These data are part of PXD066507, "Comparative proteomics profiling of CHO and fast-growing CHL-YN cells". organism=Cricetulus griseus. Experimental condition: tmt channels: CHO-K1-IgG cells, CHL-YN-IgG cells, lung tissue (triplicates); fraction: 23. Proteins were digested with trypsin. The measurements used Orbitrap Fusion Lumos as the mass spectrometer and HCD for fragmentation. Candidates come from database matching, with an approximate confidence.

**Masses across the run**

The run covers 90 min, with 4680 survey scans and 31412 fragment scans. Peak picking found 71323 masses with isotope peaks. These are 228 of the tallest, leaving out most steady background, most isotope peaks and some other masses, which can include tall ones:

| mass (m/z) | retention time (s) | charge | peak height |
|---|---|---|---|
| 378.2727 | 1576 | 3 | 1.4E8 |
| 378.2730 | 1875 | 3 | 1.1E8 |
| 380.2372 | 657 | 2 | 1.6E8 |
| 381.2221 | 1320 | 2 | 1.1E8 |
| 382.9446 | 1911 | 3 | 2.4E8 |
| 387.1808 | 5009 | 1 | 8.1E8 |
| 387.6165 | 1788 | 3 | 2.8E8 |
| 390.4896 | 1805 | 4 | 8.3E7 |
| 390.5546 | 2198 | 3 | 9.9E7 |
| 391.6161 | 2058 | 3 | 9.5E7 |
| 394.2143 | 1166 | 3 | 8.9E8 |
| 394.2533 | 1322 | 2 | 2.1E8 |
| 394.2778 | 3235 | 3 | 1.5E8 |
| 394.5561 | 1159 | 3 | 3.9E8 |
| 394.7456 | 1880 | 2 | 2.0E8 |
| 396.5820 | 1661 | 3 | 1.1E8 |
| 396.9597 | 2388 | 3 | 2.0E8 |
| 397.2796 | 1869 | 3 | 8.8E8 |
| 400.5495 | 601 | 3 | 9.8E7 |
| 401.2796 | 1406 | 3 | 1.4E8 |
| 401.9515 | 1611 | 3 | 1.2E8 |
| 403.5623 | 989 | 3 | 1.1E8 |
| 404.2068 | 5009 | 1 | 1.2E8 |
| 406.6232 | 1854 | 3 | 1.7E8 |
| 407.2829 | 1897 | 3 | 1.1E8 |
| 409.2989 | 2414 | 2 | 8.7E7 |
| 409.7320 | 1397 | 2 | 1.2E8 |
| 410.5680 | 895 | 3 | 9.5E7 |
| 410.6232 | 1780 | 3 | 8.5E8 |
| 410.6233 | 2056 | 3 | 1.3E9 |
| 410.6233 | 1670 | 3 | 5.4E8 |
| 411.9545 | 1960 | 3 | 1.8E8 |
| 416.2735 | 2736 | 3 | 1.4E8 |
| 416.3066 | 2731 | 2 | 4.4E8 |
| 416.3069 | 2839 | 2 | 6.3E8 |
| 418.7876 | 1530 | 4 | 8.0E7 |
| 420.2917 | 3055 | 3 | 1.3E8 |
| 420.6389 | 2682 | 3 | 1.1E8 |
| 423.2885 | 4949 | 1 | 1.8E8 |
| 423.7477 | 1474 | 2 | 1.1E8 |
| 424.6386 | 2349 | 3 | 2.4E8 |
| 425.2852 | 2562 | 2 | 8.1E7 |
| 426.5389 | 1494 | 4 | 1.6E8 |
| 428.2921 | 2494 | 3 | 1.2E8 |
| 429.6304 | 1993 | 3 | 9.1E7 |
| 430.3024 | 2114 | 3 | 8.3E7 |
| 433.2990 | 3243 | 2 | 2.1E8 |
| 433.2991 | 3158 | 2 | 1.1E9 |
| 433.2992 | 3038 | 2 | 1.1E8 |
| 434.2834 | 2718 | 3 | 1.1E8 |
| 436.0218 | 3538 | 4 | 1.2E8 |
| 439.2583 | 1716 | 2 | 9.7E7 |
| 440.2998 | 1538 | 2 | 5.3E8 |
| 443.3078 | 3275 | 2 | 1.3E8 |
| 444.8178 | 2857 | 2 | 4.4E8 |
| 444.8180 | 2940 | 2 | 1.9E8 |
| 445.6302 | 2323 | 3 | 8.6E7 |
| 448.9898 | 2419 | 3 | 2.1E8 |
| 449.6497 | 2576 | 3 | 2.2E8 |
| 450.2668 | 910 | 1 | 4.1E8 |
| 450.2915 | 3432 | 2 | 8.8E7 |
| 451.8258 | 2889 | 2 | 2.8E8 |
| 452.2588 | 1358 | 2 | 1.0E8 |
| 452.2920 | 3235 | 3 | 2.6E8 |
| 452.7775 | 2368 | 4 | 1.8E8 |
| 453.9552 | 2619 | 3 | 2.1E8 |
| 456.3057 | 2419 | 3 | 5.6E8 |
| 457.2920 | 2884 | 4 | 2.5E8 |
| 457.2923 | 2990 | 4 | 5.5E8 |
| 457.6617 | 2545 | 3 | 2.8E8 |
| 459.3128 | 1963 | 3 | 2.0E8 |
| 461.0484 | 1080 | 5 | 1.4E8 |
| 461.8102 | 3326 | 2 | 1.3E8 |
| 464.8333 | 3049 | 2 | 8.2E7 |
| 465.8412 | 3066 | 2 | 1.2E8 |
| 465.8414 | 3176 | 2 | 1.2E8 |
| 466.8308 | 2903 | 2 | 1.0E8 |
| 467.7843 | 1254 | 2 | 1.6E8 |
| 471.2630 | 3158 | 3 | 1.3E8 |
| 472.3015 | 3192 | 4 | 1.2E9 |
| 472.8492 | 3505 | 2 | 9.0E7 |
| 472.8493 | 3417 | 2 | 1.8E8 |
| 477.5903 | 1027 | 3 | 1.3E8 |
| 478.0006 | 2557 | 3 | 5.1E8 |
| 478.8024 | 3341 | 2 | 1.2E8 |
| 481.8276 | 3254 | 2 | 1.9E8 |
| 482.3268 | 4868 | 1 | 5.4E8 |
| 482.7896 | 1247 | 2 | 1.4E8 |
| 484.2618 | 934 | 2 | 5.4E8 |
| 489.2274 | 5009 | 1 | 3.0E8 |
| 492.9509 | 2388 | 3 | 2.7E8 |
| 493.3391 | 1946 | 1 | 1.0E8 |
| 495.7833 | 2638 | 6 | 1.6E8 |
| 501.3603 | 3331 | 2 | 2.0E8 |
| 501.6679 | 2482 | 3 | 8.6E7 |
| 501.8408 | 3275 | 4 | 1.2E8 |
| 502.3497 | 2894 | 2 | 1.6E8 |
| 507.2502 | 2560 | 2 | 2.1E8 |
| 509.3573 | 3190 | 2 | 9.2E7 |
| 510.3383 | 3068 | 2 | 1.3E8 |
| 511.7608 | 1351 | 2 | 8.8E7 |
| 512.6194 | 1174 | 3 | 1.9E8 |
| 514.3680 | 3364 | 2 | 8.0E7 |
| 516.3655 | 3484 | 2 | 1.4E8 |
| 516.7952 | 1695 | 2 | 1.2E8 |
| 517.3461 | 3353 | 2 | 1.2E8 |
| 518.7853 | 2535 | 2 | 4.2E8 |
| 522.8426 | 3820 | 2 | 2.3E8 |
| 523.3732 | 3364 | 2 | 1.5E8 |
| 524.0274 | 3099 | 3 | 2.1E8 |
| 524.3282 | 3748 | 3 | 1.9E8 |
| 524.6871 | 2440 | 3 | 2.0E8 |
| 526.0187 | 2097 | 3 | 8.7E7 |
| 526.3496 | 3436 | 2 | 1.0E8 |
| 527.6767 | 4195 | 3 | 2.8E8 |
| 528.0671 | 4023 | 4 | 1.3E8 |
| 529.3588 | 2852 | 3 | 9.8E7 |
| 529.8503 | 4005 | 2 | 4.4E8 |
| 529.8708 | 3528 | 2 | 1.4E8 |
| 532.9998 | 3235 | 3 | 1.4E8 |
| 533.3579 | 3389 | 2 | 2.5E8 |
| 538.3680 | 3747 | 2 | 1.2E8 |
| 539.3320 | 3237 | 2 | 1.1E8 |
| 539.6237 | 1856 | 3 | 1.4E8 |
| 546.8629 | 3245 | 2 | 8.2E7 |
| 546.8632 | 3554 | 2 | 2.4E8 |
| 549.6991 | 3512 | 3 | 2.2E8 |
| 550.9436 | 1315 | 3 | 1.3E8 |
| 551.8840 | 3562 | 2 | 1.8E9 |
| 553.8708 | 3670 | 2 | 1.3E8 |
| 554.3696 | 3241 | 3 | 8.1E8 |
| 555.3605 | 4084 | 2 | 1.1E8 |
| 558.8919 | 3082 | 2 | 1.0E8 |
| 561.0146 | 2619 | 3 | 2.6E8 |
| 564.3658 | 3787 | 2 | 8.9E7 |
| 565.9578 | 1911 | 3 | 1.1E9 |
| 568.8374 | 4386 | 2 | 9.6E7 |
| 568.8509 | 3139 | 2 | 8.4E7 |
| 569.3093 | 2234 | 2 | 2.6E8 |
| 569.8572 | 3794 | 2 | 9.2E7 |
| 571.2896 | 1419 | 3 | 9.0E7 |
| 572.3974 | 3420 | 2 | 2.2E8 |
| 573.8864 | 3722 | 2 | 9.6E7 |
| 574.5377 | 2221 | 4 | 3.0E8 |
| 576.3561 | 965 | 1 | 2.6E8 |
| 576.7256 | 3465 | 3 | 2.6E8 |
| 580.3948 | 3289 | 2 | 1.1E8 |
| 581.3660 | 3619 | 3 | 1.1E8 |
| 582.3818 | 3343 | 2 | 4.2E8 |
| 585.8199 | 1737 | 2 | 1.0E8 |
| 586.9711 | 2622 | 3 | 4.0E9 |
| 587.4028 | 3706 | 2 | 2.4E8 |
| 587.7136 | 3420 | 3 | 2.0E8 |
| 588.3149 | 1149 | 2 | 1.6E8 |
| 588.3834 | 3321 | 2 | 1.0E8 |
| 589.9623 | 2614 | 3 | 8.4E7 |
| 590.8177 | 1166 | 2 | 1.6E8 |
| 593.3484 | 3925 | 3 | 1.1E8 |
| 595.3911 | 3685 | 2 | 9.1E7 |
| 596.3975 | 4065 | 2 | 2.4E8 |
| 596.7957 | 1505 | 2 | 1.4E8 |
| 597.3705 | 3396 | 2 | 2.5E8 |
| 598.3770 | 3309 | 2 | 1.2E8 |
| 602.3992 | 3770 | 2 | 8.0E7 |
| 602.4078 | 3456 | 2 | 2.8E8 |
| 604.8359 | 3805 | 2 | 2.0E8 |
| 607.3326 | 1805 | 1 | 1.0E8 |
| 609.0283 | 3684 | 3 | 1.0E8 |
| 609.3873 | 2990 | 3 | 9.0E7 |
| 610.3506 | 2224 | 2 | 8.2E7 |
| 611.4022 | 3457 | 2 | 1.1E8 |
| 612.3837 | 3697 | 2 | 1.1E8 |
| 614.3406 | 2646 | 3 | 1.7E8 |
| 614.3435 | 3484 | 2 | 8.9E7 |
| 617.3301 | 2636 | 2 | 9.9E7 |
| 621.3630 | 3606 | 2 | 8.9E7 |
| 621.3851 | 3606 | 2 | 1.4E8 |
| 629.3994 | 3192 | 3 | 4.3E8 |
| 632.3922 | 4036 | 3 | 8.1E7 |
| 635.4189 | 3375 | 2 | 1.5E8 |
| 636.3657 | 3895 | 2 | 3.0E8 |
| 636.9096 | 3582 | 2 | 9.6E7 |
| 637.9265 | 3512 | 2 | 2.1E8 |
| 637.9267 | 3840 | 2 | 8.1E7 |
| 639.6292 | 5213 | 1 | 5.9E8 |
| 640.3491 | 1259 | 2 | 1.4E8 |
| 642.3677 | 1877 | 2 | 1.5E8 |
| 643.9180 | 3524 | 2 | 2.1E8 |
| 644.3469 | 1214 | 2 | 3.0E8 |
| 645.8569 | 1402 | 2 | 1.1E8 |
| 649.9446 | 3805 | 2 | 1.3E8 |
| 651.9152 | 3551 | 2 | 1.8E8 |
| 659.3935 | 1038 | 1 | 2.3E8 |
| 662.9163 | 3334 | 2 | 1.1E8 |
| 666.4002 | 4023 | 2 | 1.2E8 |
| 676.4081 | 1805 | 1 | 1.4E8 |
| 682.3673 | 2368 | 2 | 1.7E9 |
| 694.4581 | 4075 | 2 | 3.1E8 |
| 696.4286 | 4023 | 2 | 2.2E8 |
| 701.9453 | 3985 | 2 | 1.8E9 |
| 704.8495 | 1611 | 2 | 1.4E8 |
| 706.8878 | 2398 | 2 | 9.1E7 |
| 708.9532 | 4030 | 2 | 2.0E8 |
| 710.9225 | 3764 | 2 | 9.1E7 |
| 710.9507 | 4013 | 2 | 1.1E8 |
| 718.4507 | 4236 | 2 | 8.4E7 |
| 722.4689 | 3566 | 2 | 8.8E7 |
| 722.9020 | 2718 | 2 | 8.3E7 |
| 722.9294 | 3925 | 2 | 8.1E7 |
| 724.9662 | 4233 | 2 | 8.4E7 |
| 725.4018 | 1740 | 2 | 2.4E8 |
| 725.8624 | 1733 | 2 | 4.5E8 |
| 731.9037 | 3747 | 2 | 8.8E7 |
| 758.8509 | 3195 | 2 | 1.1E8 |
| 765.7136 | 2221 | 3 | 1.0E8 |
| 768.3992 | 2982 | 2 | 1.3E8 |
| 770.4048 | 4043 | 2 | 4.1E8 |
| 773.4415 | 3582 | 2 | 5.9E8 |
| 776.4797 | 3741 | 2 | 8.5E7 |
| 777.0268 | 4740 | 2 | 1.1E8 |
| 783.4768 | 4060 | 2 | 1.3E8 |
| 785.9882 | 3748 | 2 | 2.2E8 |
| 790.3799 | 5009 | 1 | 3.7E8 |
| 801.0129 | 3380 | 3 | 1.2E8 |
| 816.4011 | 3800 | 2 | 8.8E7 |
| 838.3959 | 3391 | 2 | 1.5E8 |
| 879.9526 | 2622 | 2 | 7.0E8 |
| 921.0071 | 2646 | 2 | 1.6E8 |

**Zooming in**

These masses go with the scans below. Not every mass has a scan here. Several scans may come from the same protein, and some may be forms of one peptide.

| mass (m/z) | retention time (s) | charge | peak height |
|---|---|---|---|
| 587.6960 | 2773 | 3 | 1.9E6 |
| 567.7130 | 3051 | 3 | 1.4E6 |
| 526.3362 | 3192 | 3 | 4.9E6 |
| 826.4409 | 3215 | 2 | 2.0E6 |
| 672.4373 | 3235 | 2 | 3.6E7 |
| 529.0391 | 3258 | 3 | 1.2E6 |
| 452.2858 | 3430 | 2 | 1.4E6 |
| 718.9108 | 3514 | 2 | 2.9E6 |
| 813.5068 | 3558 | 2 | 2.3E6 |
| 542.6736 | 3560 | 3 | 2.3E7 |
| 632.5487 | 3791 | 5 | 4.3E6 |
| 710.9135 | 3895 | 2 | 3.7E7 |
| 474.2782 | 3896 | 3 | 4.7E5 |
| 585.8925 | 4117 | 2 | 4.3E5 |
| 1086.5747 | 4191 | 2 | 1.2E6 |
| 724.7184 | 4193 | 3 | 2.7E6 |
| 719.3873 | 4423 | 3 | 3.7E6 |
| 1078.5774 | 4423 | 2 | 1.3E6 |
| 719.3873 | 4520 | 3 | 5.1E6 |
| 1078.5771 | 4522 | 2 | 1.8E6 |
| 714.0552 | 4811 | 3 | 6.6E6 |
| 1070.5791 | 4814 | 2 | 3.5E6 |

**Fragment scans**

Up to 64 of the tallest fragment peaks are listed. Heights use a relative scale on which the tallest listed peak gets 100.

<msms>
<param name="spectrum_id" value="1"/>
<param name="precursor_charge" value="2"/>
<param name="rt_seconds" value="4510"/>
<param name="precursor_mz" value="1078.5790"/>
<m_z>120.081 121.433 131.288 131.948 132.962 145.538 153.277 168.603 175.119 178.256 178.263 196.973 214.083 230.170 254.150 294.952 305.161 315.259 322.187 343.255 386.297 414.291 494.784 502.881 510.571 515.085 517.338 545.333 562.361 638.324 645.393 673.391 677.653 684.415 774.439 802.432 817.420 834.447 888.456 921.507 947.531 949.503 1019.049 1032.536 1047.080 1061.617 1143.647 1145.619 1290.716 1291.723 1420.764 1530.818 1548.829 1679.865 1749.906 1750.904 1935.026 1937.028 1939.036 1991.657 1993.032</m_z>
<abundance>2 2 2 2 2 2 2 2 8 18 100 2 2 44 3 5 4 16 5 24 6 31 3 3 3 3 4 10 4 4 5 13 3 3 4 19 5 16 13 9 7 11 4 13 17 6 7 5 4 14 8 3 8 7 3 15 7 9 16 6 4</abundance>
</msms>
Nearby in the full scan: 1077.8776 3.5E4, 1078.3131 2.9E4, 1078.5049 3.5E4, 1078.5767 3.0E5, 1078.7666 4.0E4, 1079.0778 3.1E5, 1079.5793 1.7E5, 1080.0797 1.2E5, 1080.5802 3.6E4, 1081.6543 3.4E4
Ions assigned:
230.170: whole tag
414.291: b2
343.255: b1
802.432: b5
315.259: a1
834.447: y8
673.391: b4
1032.536: b7-CH4SO
949.503: b6
545.333: b3
921.507: a6
175.119: y1
947.531: y9
1143.647: y11-CH4SO
386.297: a2
1145.619: b8-CH4SO
322.187: y2
817.420: y8-NH3
645.393: a4
638.324: y6
774.439: a5
517.338: a3
1290.716: y12-CH4SO
305.161: y2-NH3
1749.906: y16-CH4SO
254.150: internal PVG
120.081: immonium F
First choice: (+229.16)-LAMQEFM(+15.99)ILPVGASTFR - 99%
Protein: phosphopyruvate hydratase (LOC113830659, A0A9J7JD91)

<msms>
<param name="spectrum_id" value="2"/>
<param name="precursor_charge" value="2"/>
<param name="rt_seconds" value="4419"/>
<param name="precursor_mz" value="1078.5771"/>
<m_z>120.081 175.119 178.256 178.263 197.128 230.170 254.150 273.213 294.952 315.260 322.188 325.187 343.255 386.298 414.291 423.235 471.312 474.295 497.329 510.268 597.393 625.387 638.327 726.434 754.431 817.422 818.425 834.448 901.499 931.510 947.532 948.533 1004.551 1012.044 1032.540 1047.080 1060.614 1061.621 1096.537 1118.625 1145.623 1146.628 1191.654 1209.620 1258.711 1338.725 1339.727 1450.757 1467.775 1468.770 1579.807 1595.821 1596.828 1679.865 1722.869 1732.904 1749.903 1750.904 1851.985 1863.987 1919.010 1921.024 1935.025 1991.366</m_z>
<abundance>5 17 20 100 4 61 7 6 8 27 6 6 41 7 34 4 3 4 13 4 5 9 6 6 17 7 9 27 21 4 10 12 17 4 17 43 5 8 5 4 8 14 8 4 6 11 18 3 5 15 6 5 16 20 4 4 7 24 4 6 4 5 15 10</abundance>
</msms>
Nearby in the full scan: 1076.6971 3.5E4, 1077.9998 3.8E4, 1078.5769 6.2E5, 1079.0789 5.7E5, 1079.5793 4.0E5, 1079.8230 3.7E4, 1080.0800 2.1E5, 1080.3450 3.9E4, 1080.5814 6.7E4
Same precursor as scan 1, but 2 min earlier. A modification may sit on another residue here, which would move the fragments between the two sites. Recurring here: that scan's b1, b2, y1, y2, y6, y8 and y9.
Ions assigned:
230.170: whole tag
343.255: b1
414.291: b2
315.260: a1
834.448: y8
901.499: b6-CH4SO
175.119: y1
1032.540: b7-CH4SO
754.431: b5-CH4SO
497.329: b3-CH4SO
948.533: y9 M+1
1338.725: y12
947.532: y9
625.387: b4-CH4SO
818.425: b5
1191.654: y11
1145.623: b8-CH4SO
817.422: y8-NH3
386.298: a2
1749.903: y16-CH4SO
254.150: internal PVG
325.187: internal PVGA
1258.711: b9-CH4SO
638.327: y6
322.188: y2
1467.775: y13
1595.821: y14
1060.614: y10
1096.537: b7
120.081: immonium F
1209.620: b8
423.235: y3
510.268: y4
First choice: (+229.16)-LAM(+15.99)QEFMILPVGASTFR - 99%
Protein: phosphopyruvate hydratase (LOC113830659, A0A9J7JD91)

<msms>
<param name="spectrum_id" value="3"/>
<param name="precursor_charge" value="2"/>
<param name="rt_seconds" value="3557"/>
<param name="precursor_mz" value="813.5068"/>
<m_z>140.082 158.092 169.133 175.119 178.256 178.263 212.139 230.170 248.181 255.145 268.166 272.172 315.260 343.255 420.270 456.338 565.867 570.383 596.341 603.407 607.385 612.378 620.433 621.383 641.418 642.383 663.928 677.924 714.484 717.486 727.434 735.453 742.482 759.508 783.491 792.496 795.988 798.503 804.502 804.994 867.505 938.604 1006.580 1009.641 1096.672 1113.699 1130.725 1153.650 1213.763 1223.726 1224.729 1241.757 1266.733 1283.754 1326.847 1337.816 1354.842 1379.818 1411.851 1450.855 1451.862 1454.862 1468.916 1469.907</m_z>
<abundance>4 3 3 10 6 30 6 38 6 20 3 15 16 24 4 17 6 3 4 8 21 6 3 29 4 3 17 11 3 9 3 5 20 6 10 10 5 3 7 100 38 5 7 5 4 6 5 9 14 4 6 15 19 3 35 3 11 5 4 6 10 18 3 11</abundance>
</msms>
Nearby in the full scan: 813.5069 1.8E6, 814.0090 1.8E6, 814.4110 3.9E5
Ions assigned:
804.994: prec-NH3(2+)
867.505: y8
230.170: whole tag
1326.847: a10
621.383: b9(2+)
343.255: b1
742.482: b4-NH3
255.145: y2-NH3
1266.733: y11-NH3
456.338: b2
315.260: a1
272.172: y2
1241.757: b9
1213.763: a9
677.924: b10(2+)
1354.842: b10
175.119: y1
1153.650: y10-NH3
603.407: b3
1006.580: y9-NH3
804.502: prec-H2O(2+)
759.508: b4
1113.699: b8
612.378: b9-H2O(2+)
1224.729: b9-NH3
938.604: b6-NH3
1009.641: b7-NH3
1096.672: b8-NH3
596.341: internal PVASQL
1337.816: b10-NH3
158.092: y1-NH3
642.383: y11(2+)
1283.754: y11
268.166: internal PVA
First choice: (+229.16)-ILFRPVASQLPR - 99%
Protein: Prohibitin (Phb, G3HJP6)

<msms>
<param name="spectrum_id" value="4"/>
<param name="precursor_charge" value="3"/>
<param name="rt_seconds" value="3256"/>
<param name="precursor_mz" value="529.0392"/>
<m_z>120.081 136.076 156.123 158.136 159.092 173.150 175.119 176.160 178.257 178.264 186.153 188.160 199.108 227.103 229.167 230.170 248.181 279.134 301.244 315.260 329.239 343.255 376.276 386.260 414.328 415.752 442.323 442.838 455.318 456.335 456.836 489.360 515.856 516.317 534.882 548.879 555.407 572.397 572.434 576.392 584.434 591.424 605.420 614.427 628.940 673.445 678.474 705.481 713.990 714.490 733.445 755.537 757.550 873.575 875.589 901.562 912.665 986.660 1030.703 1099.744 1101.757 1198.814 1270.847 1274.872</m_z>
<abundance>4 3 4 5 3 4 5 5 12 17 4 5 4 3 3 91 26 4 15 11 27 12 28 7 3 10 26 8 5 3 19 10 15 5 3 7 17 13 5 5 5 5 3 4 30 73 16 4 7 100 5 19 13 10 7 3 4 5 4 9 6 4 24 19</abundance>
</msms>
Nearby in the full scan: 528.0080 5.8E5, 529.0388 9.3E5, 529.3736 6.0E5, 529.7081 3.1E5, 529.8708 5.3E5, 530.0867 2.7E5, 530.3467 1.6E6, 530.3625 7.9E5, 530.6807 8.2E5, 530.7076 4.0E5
Ions assigned:
230.170: whole tag
673.445: y4
628.940: y7(2+)
376.276: y1
329.239: b1
442.323: b2
456.836: b4(2+)
555.407: b3
515.856: y5(2+)
301.244: a1
572.397: y6(2+)
489.360: y2
548.879: b6(2+)
576.392: y3
584.434: internal LIK(+229.16)
1030.703: y5
912.665: b4
605.420: b7(2+)
414.328: a2
First choice: (+229.16)-VLIK(+229.16)PSIK(+229.16) - 99%
Protein: Dimethylaniline monooxygenase [N-oxide-forming] (Fmo1, A0A8C2MA37)

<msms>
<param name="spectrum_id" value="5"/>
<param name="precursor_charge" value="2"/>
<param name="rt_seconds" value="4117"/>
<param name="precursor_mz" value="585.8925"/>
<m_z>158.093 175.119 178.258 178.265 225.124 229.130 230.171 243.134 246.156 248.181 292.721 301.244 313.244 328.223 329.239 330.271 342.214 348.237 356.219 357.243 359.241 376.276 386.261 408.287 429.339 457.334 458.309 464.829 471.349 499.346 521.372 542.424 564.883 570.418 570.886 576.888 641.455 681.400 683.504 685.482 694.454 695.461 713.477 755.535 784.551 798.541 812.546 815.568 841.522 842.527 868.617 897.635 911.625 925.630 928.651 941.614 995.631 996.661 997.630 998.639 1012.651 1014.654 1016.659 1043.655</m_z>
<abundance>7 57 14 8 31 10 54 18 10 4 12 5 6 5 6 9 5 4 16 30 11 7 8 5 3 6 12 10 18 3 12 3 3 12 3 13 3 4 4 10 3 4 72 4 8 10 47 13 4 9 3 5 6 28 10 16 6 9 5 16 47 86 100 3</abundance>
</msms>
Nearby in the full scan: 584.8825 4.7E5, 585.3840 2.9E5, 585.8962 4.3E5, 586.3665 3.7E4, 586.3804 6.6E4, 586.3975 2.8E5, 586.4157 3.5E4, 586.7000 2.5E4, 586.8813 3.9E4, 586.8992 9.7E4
Ions assigned:
713.477: b4
175.119: y1
230.171: whole tag
812.546: b5
225.124: b2-H2O
357.243: b4(2+)
925.630: b6
243.134: b2
471.349: internal LK(+229.16)
356.219: b3
576.888: prec-H2O(2+)
815.568: y5
458.309: y4
570.418: internal LK(+229.16)V
521.372: y7(2+)
359.241: y3
798.541: y5-NH3
928.651: y6
246.156: y2
229.130: y2-NH3
464.829: y6(2+)
685.482: a4
996.661: b7
784.551: a5
158.093: y1-NH3
457.334: internal K(+229.16)V
911.625: y6-NH3
342.214: y3-NH3
897.635: a6
408.287: y5(2+)
328.223: a3
683.504: internal ILK(+229.16)V
695.461: b4-H2O
348.237: b4-H2O(2+)
429.339: internal K(+229.16)V-CO
641.455: internal K(+229.16)VLA
First choice: (+42.01)-SILK(+229.16)VLAR - 99%
Protein: phosphopyruvate hydratase (LOC113830659, A0A9J7JD91)

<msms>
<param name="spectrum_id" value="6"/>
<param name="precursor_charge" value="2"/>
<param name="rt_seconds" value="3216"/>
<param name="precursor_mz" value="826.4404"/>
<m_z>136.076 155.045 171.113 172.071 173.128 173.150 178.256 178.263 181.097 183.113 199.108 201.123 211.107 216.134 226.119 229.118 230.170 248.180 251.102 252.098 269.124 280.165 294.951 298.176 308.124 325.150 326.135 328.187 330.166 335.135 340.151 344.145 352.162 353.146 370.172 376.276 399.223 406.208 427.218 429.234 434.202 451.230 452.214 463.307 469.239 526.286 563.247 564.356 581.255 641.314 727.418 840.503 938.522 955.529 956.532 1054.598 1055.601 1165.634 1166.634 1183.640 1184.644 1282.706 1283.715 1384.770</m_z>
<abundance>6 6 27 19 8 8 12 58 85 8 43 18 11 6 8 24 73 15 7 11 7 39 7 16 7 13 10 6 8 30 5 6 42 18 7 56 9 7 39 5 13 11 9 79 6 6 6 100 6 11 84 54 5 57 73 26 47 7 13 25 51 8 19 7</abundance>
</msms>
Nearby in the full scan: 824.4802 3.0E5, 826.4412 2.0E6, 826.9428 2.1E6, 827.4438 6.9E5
Ions assigned:
564.356: y3
181.097: internal PT-H2O
727.418: y4
463.307: y2
230.170: whole tag
955.529: y6
376.276: y1
840.503: y5
199.108: internal PT
352.162: b4-H2O
427.218: internal PTVE
280.165: internal PTV-H2O
171.113: internal PT-CO
1054.598: y7
1183.640: y8
229.118: internal VE
172.071: b2
353.146: b4-NH3
201.123: internal TV
298.176: internal PTV
451.230: b5-H2O
641.314: internal PTVEVD
252.098: b3-NH3
211.107: internal VE-H2O
326.135: internal EVD-H2O
452.214: b5-NH3
1282.706: y9
330.166: internal TVE
173.128: internal TV-CO
183.113: internal TV-H2O
370.172: b4
1165.634: y8-H2O
269.124: b3
581.255: b6-NH3
526.286: internal PTVEV
155.045: b2-NH3
344.145: internal EVD
469.239: b5
328.187: internal VEV
136.076: immonium Y
429.234: internal TVEV
First choice: GNPTVEVDLYTSK(+229.16) - 99%
Protein: phosphopyruvate hydratase (LOC113830659, A0A9J7JD91)

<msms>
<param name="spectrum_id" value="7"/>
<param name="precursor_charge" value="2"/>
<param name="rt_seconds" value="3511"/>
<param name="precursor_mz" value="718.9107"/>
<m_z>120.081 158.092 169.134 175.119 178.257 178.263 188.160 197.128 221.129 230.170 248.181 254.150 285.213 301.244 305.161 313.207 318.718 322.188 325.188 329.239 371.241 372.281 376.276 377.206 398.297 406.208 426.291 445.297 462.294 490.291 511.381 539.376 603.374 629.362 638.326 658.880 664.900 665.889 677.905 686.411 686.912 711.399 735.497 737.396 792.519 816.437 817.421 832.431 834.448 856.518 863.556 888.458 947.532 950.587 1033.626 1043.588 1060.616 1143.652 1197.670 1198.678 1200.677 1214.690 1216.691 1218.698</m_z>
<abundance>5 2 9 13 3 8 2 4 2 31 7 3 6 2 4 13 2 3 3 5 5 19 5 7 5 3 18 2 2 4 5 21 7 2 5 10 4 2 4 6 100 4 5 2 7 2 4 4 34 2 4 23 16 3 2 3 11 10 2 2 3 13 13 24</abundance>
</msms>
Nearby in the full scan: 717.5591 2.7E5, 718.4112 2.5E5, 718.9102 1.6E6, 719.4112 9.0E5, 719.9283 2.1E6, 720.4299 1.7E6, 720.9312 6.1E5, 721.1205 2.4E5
Relative to scan 2, the neutral mass is about 719.33 Da lighter. Recurring here: scan 2's y1, y2, y6, y8, y9 and y10. Moved by the same mass: scan 2's b7 to 377.206 (b1 here), b8 to 490.291 (b2 here).
Ions assigned:
686.912: prec-CH4SO(2+)
834.448: y8
230.170: whole tag
539.376: b3-CH4SO
426.291: b2-CH4SO
947.532: y9
175.119: y1
1060.616: y10
377.206: b1
603.374: b3
792.519: b6-CH4SO
120.081: immonium F
735.497: b5-CH4SO
638.326: y6
863.556: b7-CH4SO
490.291: b2
305.161: y2-NH3
817.421: y8-NH3
950.587: b8-CH4SO
254.150: internal PVG
1043.588: y10-NH3
325.188: internal PVGA
406.208: y3-NH3
322.188: y2
816.437: y8-H2O
158.092: y1-NH3
737.396: y7
856.518: b6
462.294: a2
First choice: (+229.16)-M(+15.99)ILPVGASTFR - 99%
Protein: phosphopyruvate hydratase (LOC113830659, A0A9J7JD91)

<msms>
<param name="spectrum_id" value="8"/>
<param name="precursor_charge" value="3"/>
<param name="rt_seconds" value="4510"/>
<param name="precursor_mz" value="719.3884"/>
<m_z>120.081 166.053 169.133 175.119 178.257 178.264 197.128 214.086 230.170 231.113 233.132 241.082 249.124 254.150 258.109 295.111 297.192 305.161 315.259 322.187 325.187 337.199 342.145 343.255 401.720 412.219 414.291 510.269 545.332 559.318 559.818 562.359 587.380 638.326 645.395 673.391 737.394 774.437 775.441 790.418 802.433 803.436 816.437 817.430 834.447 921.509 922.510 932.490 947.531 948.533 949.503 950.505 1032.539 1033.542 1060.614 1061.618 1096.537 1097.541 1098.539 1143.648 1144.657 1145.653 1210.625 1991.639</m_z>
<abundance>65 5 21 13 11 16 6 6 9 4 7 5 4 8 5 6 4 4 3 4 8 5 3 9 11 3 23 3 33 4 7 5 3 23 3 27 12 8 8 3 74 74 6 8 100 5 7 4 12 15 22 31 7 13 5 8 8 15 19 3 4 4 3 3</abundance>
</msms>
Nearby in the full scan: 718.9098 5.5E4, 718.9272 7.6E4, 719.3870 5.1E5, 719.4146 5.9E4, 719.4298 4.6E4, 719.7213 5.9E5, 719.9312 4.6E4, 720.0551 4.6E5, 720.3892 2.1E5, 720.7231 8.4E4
Same neutral mass as scan 1, at another charge and at about the same time. Recurring here: that scan's b4, b5, b6, y1, y2, y6, y8 and y9.
Ions assigned:
834.447: y8
803.436: b5 M+1
802.433: b5
120.081: immonium F
545.332: b3
673.391: b4
414.291: b2
638.326: y6
949.503: b6
169.133: internal PV-CO
175.119: y1
947.531: y9
737.394: y7
343.255: b1
230.170: whole tag
254.150: internal PVG
1096.537: b7
325.187: internal PVGA
774.437: a5
1032.539: b7-CH4SO
816.437: y8-H2O
197.128: internal PV
295.111: internal FM(+15.99)
258.109: internal QE
1060.614: y10
921.509: a6
305.161: y2-NH3
1145.653: y11-CH4SO M+2
1144.657: y11-CH4SO M+1
249.124: internal TF
322.187: y2
231.113: internal TF-H2O
412.219: internal PVGAS
510.269: y4
1143.648: y11-CH4SO
315.259: a1
645.395: a4
First choice: (+229.16)-LAMQEFM(+15.99)ILPVGASTFR - 99%
Protein: phosphopyruvate hydratase (LOC113830659, A0A9J7JD91)

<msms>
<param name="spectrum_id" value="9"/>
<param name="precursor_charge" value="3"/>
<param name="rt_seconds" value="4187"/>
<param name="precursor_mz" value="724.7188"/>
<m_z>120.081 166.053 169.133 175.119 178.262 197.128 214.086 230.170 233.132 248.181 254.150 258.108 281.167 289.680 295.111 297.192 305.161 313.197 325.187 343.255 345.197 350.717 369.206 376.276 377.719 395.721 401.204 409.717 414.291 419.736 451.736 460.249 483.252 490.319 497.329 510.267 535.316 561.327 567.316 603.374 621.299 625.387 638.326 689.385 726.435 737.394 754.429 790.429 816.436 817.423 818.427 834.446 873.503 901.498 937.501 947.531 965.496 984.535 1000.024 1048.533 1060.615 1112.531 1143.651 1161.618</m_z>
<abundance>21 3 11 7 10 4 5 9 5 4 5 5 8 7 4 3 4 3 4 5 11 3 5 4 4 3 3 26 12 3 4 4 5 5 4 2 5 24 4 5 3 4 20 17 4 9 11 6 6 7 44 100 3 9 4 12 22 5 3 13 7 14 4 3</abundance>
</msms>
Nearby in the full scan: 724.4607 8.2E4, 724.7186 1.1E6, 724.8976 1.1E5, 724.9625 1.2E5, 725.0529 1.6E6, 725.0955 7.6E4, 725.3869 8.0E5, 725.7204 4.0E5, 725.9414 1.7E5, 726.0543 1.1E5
Relative to scan 1, this peptide measures about 15.99 Da heavier. Shared peaks include that scan's b1, b2, y1, y6, y8 and y9. Moved by the same mass: scan 1's b3 to 561.327, b4 to 689.385, b5 to 818.427, b6 to 965.496.
Ions assigned:
834.446: y8
818.427: b5
561.327: b3
965.496: b6
120.081: immonium F
638.326: y6
689.385: b4
1112.531: b7
1048.533: b7-CH4SO
947.531: y9
414.291: b2
754.429: b5-CH4SO
169.133: internal PV-CO
737.394: y7
230.170: whole tag
901.498: b6-CH4SO
175.119: y1
817.423: y8-NH3
1060.615: y10
816.436: y8-H2O
790.429: a5
343.255: b1
254.150: internal PVG
258.108: internal QE
197.128: internal PV
625.387: b4-CH4SO
295.111: internal FM(+15.99)
937.501: a6
325.187: internal PVGA
497.329: b3-CH4SO
1143.651: y11-CH4SO
305.161: y2-NH3
1161.618: b8-CH4SO
621.299: y6-NH3
510.267: y4
First choice: (+229.16)-LAM(+15.99)QEFM(+15.99)ILPVGASTFR - 99%
Protein: phosphopyruvate hydratase (LOC113830659, A0A9J7JD91)

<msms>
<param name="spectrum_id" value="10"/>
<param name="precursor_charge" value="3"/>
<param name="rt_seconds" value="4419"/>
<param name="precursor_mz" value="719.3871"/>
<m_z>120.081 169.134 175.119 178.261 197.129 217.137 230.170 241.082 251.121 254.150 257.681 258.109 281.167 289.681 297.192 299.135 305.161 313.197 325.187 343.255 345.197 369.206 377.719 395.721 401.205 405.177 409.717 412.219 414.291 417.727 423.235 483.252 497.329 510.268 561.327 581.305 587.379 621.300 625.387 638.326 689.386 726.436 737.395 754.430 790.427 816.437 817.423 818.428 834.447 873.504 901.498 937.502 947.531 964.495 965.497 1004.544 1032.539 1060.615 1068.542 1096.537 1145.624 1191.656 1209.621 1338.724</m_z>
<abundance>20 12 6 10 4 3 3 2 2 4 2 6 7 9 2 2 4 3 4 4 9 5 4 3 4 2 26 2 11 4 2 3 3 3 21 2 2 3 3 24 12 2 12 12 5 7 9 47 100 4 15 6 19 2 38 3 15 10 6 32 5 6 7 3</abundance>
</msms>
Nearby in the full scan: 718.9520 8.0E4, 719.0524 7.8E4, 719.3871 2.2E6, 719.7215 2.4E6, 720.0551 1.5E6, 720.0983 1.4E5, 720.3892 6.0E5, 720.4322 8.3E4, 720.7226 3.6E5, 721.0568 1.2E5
Same neutral mass as scan 2, in a different charge state and at about the same time. Shared peaks include scan 2's y3, y4, y6, y8, y9, y10, y11 and y12.
Ions assigned:
834.447: y8
818.428: b5
965.497: b6
1096.537: b7
638.326: y6
561.327: b3
120.081: immonium F
947.531: y9
1032.539: b7-CH4SO
901.498: b6-CH4SO
737.395: y7
169.134: internal PV-CO
689.386: b4
754.430: b5-CH4SO
414.291: b2
1060.615: y10
817.423: y8-NH3
1209.621: b8
816.437: y8-H2O
937.502: a6
175.119: y1
1068.542: a7
258.109: internal QE
1191.656: y11
1145.624: b8-CH4SO
254.150: internal PVG
325.187: internal PVGA
197.129: internal PV
343.255: b1
417.727: y8(2+)
305.161: y2-NH3
625.387: b4-CH4SO
510.268: y4
230.170: whole tag
1338.724: y12
621.300: y6-NH3
497.329: b3-CH4SO
405.177: internal QEF
581.305: y5
423.235: y3
412.219: internal PVGAS
First choice: (+229.16)-LAM(+15.99)QEFMILPVGASTFR - 99%
Protein: phosphopyruvate hydratase (LOC113830659, A0A9J7JD91)

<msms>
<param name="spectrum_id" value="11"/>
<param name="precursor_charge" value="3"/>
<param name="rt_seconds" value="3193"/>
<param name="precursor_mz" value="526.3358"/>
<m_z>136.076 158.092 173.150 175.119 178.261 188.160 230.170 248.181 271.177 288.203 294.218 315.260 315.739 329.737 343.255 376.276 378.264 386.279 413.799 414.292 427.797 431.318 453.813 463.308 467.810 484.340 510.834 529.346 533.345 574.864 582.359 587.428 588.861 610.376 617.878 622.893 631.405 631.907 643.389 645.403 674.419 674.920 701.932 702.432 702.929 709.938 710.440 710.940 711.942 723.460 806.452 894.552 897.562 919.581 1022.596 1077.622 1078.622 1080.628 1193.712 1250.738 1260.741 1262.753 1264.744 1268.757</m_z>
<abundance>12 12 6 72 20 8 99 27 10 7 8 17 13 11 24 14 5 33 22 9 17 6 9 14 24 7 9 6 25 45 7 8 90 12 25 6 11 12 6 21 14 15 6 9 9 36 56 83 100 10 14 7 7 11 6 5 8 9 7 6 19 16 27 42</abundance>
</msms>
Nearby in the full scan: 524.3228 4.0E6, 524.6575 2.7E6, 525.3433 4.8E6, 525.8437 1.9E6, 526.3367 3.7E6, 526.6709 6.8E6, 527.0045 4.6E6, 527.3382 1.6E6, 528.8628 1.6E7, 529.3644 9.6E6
Ions assigned:
230.170: whole tag
588.861: b6(2+)
175.119: y1
386.279: b3(2+)
617.878: y8(2+)
343.255: b1
467.810: b4(2+)
645.403: b7(2+)
315.260: a1
806.452: y6
136.076: immonium Y
158.092: y1-NH3
271.177: y2-NH3
414.292: b2
288.203: y2
582.359: y7(2+)
643.389: y5
529.346: y4
First choice: (+229.16)-LAK(+229.16)YNQILR - 99%
Protein: phosphopyruvate hydratase (LOC113830659, A0A9J7JD91)

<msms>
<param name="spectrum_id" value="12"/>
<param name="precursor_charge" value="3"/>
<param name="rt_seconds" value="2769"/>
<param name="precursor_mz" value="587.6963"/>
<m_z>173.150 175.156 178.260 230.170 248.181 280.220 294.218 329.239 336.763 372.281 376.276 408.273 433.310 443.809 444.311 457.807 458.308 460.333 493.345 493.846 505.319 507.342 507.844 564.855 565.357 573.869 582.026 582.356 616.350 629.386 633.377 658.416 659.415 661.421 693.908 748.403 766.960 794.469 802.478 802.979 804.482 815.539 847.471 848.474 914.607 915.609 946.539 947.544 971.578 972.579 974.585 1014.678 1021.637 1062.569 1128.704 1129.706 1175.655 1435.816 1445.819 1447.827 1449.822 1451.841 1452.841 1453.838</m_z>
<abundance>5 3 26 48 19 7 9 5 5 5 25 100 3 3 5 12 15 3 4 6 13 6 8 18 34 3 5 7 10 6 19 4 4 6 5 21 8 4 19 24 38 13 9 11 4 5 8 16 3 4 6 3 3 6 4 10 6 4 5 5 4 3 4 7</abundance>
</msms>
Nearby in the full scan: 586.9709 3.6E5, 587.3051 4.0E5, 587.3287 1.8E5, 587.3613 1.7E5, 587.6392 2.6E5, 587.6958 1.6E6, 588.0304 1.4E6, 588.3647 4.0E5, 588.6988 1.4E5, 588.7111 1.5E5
Ions assigned:
408.273: b3(2+)
230.170: whole tag
376.276: y1
748.403: y4
633.377: y3
564.855: b6(2+)
815.539: b3
505.319: y2
457.807: b4(2+)
616.350: y3-NH3
294.218: b1(2+)
847.471: y5
946.539: y6
507.342: b5(2+)
915.609: b4 M+1
914.607: b4
1128.704: b6
First choice: (+229.16)-K(+229.16)LDVVDQEK(+229.16) - 99%
Protein: phosphopyruvate hydratase (LOC113830659, A0A9J7JD91)

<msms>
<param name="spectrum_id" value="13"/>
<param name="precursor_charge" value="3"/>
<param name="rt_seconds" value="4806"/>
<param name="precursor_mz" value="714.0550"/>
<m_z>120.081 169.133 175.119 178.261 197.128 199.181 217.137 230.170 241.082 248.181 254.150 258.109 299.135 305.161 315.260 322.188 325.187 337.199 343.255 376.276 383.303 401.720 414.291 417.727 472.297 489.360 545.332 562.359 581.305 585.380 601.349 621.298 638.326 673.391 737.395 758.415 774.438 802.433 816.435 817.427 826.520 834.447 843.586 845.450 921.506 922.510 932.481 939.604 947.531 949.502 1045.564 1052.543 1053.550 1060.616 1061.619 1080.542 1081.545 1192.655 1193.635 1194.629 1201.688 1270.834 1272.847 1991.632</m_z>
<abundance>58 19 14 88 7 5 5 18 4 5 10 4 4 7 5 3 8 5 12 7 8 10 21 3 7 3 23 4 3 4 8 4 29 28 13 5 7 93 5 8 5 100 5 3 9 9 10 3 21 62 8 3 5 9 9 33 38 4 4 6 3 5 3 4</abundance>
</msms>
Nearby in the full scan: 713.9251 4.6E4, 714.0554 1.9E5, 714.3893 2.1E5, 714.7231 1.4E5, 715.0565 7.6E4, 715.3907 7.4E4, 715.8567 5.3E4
Relative to scan 10, this peptide measures about 16.00 Da lighter. Shared peaks include scan 10's y1, y5, y6, y7, y8, y8(2+), y9 and y10. Shifted by that mass: that scan's b3 to 545.332, b4 to 673.391, b5 to 802.433, b6 to 949.502, b7 to 1080.542.
Ions assigned:
834.447: y8
802.433: b5
949.502: b6
120.081: immonium F
1081.545: b7 M+1
1080.542: b7
638.326: y6
673.391: b4
545.332: b3
947.531: y9
414.291: b2
169.133: internal PV-CO
230.170: whole tag
175.119: y1
737.395: y7
343.255: b1
254.150: internal PVG
932.481: b6-NH3
1061.619: y10 M+1
1060.616: y10
922.510: a6 M+1
921.506: a6
325.187: internal PVGA
817.427: y8-NH3
305.161: y2-NH3
774.438: a5
197.128: internal PV
315.260: a1
816.435: y8-H2O
258.109: internal QE
621.298: y6-NH3
1193.635: b8
1052.543: a7
417.727: y8(2+)
581.305: y5
322.188: y2
First choice: (+229.16)-LAMQEFMILPVGASTFR - 99%
Protein: phosphopyruvate hydratase (LOC113830659, A0A9J7JD91)

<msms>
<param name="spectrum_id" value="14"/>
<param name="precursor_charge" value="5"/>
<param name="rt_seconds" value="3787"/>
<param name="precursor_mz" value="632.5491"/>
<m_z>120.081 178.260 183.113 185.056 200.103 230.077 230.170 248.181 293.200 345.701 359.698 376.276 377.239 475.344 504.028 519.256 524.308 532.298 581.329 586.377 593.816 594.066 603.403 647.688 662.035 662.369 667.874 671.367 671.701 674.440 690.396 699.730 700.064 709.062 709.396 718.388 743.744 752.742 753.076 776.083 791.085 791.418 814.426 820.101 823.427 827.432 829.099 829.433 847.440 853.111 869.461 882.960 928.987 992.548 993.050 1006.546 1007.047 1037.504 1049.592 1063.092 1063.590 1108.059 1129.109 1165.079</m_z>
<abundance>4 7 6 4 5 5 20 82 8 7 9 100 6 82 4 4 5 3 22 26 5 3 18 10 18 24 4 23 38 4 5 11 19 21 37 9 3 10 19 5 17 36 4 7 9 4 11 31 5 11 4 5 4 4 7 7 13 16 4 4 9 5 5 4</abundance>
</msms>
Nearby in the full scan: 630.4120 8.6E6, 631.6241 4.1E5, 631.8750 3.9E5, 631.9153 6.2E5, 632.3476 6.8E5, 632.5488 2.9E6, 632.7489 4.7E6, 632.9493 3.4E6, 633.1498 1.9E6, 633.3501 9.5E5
Ions assigned: none
First choice: no confident match

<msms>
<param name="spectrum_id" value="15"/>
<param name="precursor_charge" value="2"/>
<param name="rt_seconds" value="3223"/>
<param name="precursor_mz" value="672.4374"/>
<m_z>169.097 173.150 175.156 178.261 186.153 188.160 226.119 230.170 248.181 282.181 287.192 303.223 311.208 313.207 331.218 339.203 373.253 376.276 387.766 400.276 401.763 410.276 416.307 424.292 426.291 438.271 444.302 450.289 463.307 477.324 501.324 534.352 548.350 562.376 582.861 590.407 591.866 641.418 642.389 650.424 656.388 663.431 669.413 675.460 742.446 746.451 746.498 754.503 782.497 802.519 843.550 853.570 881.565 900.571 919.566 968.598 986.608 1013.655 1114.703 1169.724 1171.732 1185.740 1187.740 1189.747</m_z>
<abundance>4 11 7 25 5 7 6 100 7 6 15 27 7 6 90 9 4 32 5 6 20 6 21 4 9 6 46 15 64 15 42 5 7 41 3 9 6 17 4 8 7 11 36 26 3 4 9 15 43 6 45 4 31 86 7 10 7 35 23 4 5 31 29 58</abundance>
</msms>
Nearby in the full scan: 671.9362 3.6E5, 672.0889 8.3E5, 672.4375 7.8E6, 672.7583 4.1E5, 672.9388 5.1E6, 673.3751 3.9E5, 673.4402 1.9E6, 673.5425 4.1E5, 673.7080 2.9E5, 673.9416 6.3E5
Ions assigned:
230.170: whole tag
331.218: b1
900.571: y7
463.307: y2
444.302: b2
843.550: y6
782.497: b6
501.324: b3
562.376: y3
669.413: b5
1013.655: y8
376.276: y1
881.565: b7
303.223: a1
675.460: y4
416.307: a2
641.418: a5
754.503: a6
663.431: prec-H2O(2+)
968.598: b8
339.203: internal IGPA
426.291: b2-H2O
746.498: y5
226.119: internal GPA
282.181: internal PAL
169.097: internal PA
853.570: a7
First choice: (+229.16)-TIGPALVSK(+229.16) - 99%
Protein: phosphopyruvate hydratase (LOC113830659, A0A9J7JD91)

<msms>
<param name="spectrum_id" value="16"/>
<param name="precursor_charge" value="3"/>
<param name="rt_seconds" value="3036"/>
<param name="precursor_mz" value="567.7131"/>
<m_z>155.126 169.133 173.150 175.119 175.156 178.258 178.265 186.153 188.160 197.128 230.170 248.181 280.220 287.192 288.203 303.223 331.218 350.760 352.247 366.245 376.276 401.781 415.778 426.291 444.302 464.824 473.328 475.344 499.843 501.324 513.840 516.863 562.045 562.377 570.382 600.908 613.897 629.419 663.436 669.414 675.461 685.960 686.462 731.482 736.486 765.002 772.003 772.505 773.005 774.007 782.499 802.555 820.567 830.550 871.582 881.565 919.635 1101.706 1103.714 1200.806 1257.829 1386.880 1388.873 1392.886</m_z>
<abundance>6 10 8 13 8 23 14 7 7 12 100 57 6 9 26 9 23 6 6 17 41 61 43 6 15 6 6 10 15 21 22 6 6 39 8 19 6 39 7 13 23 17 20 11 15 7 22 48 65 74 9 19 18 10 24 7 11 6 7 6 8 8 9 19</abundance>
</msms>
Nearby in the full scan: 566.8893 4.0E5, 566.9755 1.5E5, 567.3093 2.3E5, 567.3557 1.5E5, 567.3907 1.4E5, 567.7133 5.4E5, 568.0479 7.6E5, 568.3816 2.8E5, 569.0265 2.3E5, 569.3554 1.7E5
Compared with scan 15, the neutral mass is about 357.26 Da heavier. The peaks in common include scan 15's b1, b2, b3, b5, b6, b7 and y1. Moved by the same mass: scan 15's y2 to 820.567 (y3 here), y3 to 919.635 (y4 here), y6 to 1200.806 (y7 here), y7 to 1257.829 (y8 here).
Ions assigned:
230.170: whole tag
401.781: y3-H2O(2+)
376.276: y1
629.419: y8(2+)
331.218: b1
501.324: b3
686.462: y9(2+) M+1
802.555: y3-H2O
600.908: y7(2+)
820.567: y3
685.960: y9(2+)
444.302: b2
669.414: b5
919.635: y4
303.223: a1
782.499: b6
1257.829: y8
663.436: b9(2+)
881.565: b7
426.291: b2-H2O
473.328: a3
516.863: y5(2+)
1200.806: y7
First choice: (+229.16)-TIGPALVSK(+229.16)K(+229.16) - 99%
Protein: phosphopyruvate hydratase (LOC113830659, A0A9J7JD91)

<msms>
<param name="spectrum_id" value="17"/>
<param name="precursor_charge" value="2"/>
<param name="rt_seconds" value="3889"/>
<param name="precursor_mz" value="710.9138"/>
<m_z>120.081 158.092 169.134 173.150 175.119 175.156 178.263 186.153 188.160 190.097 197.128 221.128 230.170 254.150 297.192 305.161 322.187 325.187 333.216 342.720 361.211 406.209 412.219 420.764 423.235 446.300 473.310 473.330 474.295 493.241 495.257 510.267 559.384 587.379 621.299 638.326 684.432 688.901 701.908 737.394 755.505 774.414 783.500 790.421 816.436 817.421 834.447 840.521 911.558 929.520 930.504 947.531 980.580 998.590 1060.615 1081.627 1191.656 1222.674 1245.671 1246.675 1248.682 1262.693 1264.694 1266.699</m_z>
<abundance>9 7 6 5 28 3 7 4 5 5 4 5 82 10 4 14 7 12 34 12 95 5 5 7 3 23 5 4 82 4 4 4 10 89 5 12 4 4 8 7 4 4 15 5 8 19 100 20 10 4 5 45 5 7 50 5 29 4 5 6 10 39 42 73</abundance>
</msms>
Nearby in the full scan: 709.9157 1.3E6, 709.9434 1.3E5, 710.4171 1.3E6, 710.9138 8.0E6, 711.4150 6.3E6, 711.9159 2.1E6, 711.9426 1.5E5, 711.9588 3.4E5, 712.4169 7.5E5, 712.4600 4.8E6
Compared with scan 7, the neutral mass is about 15.99 Da lighter. Recurring here: scan 7's y1, y2, y6, y7, y8, y9 and y10. Moved by the same mass: scan 7's b1 to 361.211, b2 to 474.295, b3 to 587.379, b6 to 840.521.
Ions assigned:
834.447: y8
361.211: b1
587.379: b3
230.170: whole tag
474.295: b2
1060.615: y10
947.531: y9
333.216: a1
175.119: y1
446.300: a2
840.521: b6
817.421: y8-NH3
783.500: b5
305.161: y2-NH3
638.326: y6
325.187: internal PVGA
559.384: a3
911.558: b7
254.150: internal PVG
120.081: immonium F
816.436: y8-H2O
701.908: prec-H2O(2+)
737.394: y7
158.092: y1-NH3
322.187: y2
998.590: b8
169.134: internal PV-CO
412.219: internal PVGAS
621.299: y6-NH3
406.209: y3-NH3
1081.627: b9-H2O
980.580: b8-H2O
930.504: y9-NH3
197.128: internal PV
755.505: a5
684.432: b4
929.520: y9-H2O
493.241: y4-NH3
510.267: y4
423.235: y3
First choice: (+229.16)-MILPVGASTFR - 99%
Protein: phosphopyruvate hydratase (LOC113830659, A0A9J7JD91)

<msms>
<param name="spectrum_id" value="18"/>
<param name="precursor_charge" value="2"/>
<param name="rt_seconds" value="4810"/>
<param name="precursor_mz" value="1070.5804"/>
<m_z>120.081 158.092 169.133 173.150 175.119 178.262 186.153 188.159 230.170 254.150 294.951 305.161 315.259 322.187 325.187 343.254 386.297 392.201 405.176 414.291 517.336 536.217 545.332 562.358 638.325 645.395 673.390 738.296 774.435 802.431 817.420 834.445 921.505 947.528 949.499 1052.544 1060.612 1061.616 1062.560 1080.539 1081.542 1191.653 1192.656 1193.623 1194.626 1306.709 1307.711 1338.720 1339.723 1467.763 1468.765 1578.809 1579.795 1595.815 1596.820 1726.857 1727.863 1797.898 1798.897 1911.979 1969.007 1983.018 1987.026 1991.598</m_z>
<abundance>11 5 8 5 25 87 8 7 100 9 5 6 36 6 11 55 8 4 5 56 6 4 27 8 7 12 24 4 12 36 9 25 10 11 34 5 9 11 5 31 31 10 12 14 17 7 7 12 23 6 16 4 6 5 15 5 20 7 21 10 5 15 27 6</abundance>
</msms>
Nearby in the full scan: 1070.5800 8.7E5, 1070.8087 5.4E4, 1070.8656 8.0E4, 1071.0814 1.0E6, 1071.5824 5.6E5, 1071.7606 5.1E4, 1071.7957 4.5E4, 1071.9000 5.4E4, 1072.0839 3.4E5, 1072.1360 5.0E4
The same neutral mass as scan 13, in a different charge state and at about the same time. The peaks in common include scan 13's b7, b8, y1, y2, y6, y8, y9 and y10.
Ions assigned:
230.170: whole tag
414.291: b2
343.254: b1
315.259: a1
802.431: b5
949.499: b6
1081.542: b7 M+1
1080.539: b7
545.332: b3
834.445: y8
175.119: y1
673.390: b4
1194.626: b8 M+1
1193.623: b8
1192.656: y11 M+1
645.395: a4
1338.720: y12
774.435: a5
947.528: y9
120.081: immonium F
325.187: internal PVGA
1061.616: y10 M+1
1191.653: y11
921.505: a6
254.150: internal PVG
1060.612: y10
817.420: y8-NH3
386.297: a2
1307.711: b9 M+1
1797.898: y16
638.325: y6
1306.709: b9
517.336: a3
1467.763: y13
322.187: y2
305.161: y2-NH3
158.092: y1-NH3
1052.544: a7
405.176: internal QEF
1595.815: y14
1726.857: y15
392.201: internal FMI
536.217: internal MQEF
First choice: (+229.16)-LAMQEFMILPVGASTFR - 99%
Protein: phosphopyruvate hydratase (LOC113830659, A0A9J7JD91)

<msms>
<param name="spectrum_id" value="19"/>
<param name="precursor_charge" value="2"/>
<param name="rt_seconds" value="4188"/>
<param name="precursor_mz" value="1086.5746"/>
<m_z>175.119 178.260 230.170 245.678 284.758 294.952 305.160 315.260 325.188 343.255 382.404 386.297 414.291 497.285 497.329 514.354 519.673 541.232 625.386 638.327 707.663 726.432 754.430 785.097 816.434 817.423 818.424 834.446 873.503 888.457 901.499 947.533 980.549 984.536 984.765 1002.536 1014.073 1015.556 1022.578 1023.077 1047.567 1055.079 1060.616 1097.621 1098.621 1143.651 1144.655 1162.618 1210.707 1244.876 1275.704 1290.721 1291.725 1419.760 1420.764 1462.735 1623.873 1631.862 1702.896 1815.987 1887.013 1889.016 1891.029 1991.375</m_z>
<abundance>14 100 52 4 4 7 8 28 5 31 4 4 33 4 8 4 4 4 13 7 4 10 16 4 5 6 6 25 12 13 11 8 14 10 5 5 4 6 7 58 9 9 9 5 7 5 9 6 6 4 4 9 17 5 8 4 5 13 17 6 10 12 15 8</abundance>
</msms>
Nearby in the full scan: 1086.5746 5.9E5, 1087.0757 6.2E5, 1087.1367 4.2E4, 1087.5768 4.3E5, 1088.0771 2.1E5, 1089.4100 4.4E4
The same neutral mass as scan 9, at another charge and at about the same time. Shared peaks include that scan's b1, b2, b5, y1, y6, y8, y9 and y10.
Ions assigned:
230.170: whole tag
414.291: b2
343.255: b1
315.260: a1
834.446: y8
754.430: b5-CH4SO
175.119: y1
625.386: b4-CH4SO
901.499: b6-CH4SO
1060.616: y10
1290.721: y12-CH4SO
497.329: b3-CH4SO
1420.764: y13-CH4SO M+1
305.160: y2-NH3
947.533: y9
638.327: y6
818.424: b5
817.423: y8-NH3
1143.651: y11-CH4SO
325.188: internal PVGA
1419.760: y13-CH4SO
816.434: y8-H2O
386.297: a2
First choice: (+229.16)-LAM(+15.99)QEFM(+15.99)ILPVGASTFR - 99%
Protein: phosphopyruvate hydratase (LOC113830659, A0A9J7JD91)

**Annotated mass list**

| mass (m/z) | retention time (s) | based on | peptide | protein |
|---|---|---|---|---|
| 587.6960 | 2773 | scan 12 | (+229.16)-K(+229.16)LDVVDQEK(+229.16) | phosphopyruvate hydratase (A0A9J7JD91) |
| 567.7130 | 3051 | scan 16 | (+229.16)-TIGPALVSK(+229.16)K(+229.16) | phosphopyruvate hydratase (A0A9J7JD91) |
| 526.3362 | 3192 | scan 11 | (+229.16)-LAK(+229.16)YNQILR | phosphopyruvate hydratase (A0A9J7JD91) |
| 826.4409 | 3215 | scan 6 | GNPTVEVDLYTSK(+229.16) | phosphopyruvate hydratase (A0A9J7JD91) |
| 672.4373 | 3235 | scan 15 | (+229.16)-TIGPALVSK(+229.16) | phosphopyruvate hydratase (A0A9J7JD91) |
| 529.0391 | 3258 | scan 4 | (+229.16)-VLIK(+229.16)PSIK(+229.16) | Fmo1 |
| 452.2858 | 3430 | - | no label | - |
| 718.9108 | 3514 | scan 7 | (+229.16)-M(+15.99)ILPVGASTFR | phosphopyruvate hydratase (A0A9J7JD91) |
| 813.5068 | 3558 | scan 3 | (+229.16)-ILFRPVASQLPR | Phb |
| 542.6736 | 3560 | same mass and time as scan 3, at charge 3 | (+229.16)-ILFRPVASQLPR | Phb |
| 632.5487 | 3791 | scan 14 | no label | - |
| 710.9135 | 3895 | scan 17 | (+229.16)-MILPVGASTFR | phosphopyruvate hydratase (A0A9J7JD91) |
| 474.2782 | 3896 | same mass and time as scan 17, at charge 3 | (+229.16)-MILPVGASTFR | phosphopyruvate hydratase (A0A9J7JD91) |
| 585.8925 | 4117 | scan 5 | (+42.01)-SILK(+229.16)VLAR | phosphopyruvate hydratase (A0A9J7JD91) |
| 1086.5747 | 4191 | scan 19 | (+229.16)-LAM(+15.99)QEFM(+15.99)ILPVGASTFR | phosphopyruvate hydratase (A0A9J7JD91) |
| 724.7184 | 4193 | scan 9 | (+229.16)-LAM(+15.99)QEFM(+15.99)ILPVGASTFR | phosphopyruvate hydratase (A0A9J7JD91) |
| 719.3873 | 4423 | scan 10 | (+229.16)-LAM(+15.99)QEFMILPVGASTFR | phosphopyruvate hydratase (A0A9J7JD91) |
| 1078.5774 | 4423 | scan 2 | (+229.16)-LAM(+15.99)QEFMILPVGASTFR | phosphopyruvate hydratase (A0A9J7JD91) |
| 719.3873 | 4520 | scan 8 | (+229.16)-LAMQEFM(+15.99)ILPVGASTFR | phosphopyruvate hydratase (A0A9J7JD91) |
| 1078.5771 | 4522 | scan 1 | (+229.16)-LAMQEFM(+15.99)ILPVGASTFR | phosphopyruvate hydratase (A0A9J7JD91) |
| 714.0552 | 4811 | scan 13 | (+229.16)-LAMQEFMILPVGASTFR | phosphopyruvate hydratase (A0A9J7JD91) |
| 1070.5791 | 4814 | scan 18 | (+229.16)-LAMQEFMILPVGASTFR | phosphopyruvate hydratase (A0A9J7JD91) |

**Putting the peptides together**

- Scans 1, 2, 5, 6, 7, 8, 9, 10, 11, 12, 13, 15, 16, 17, 18 and 19: 8 peptides of phosphopyruvate hydratase (LOC113830659, A0A9J7JD91). These scans cover residues 2-9, 16-28, 72-89, 163-179 and 404-412 of its 434 residues.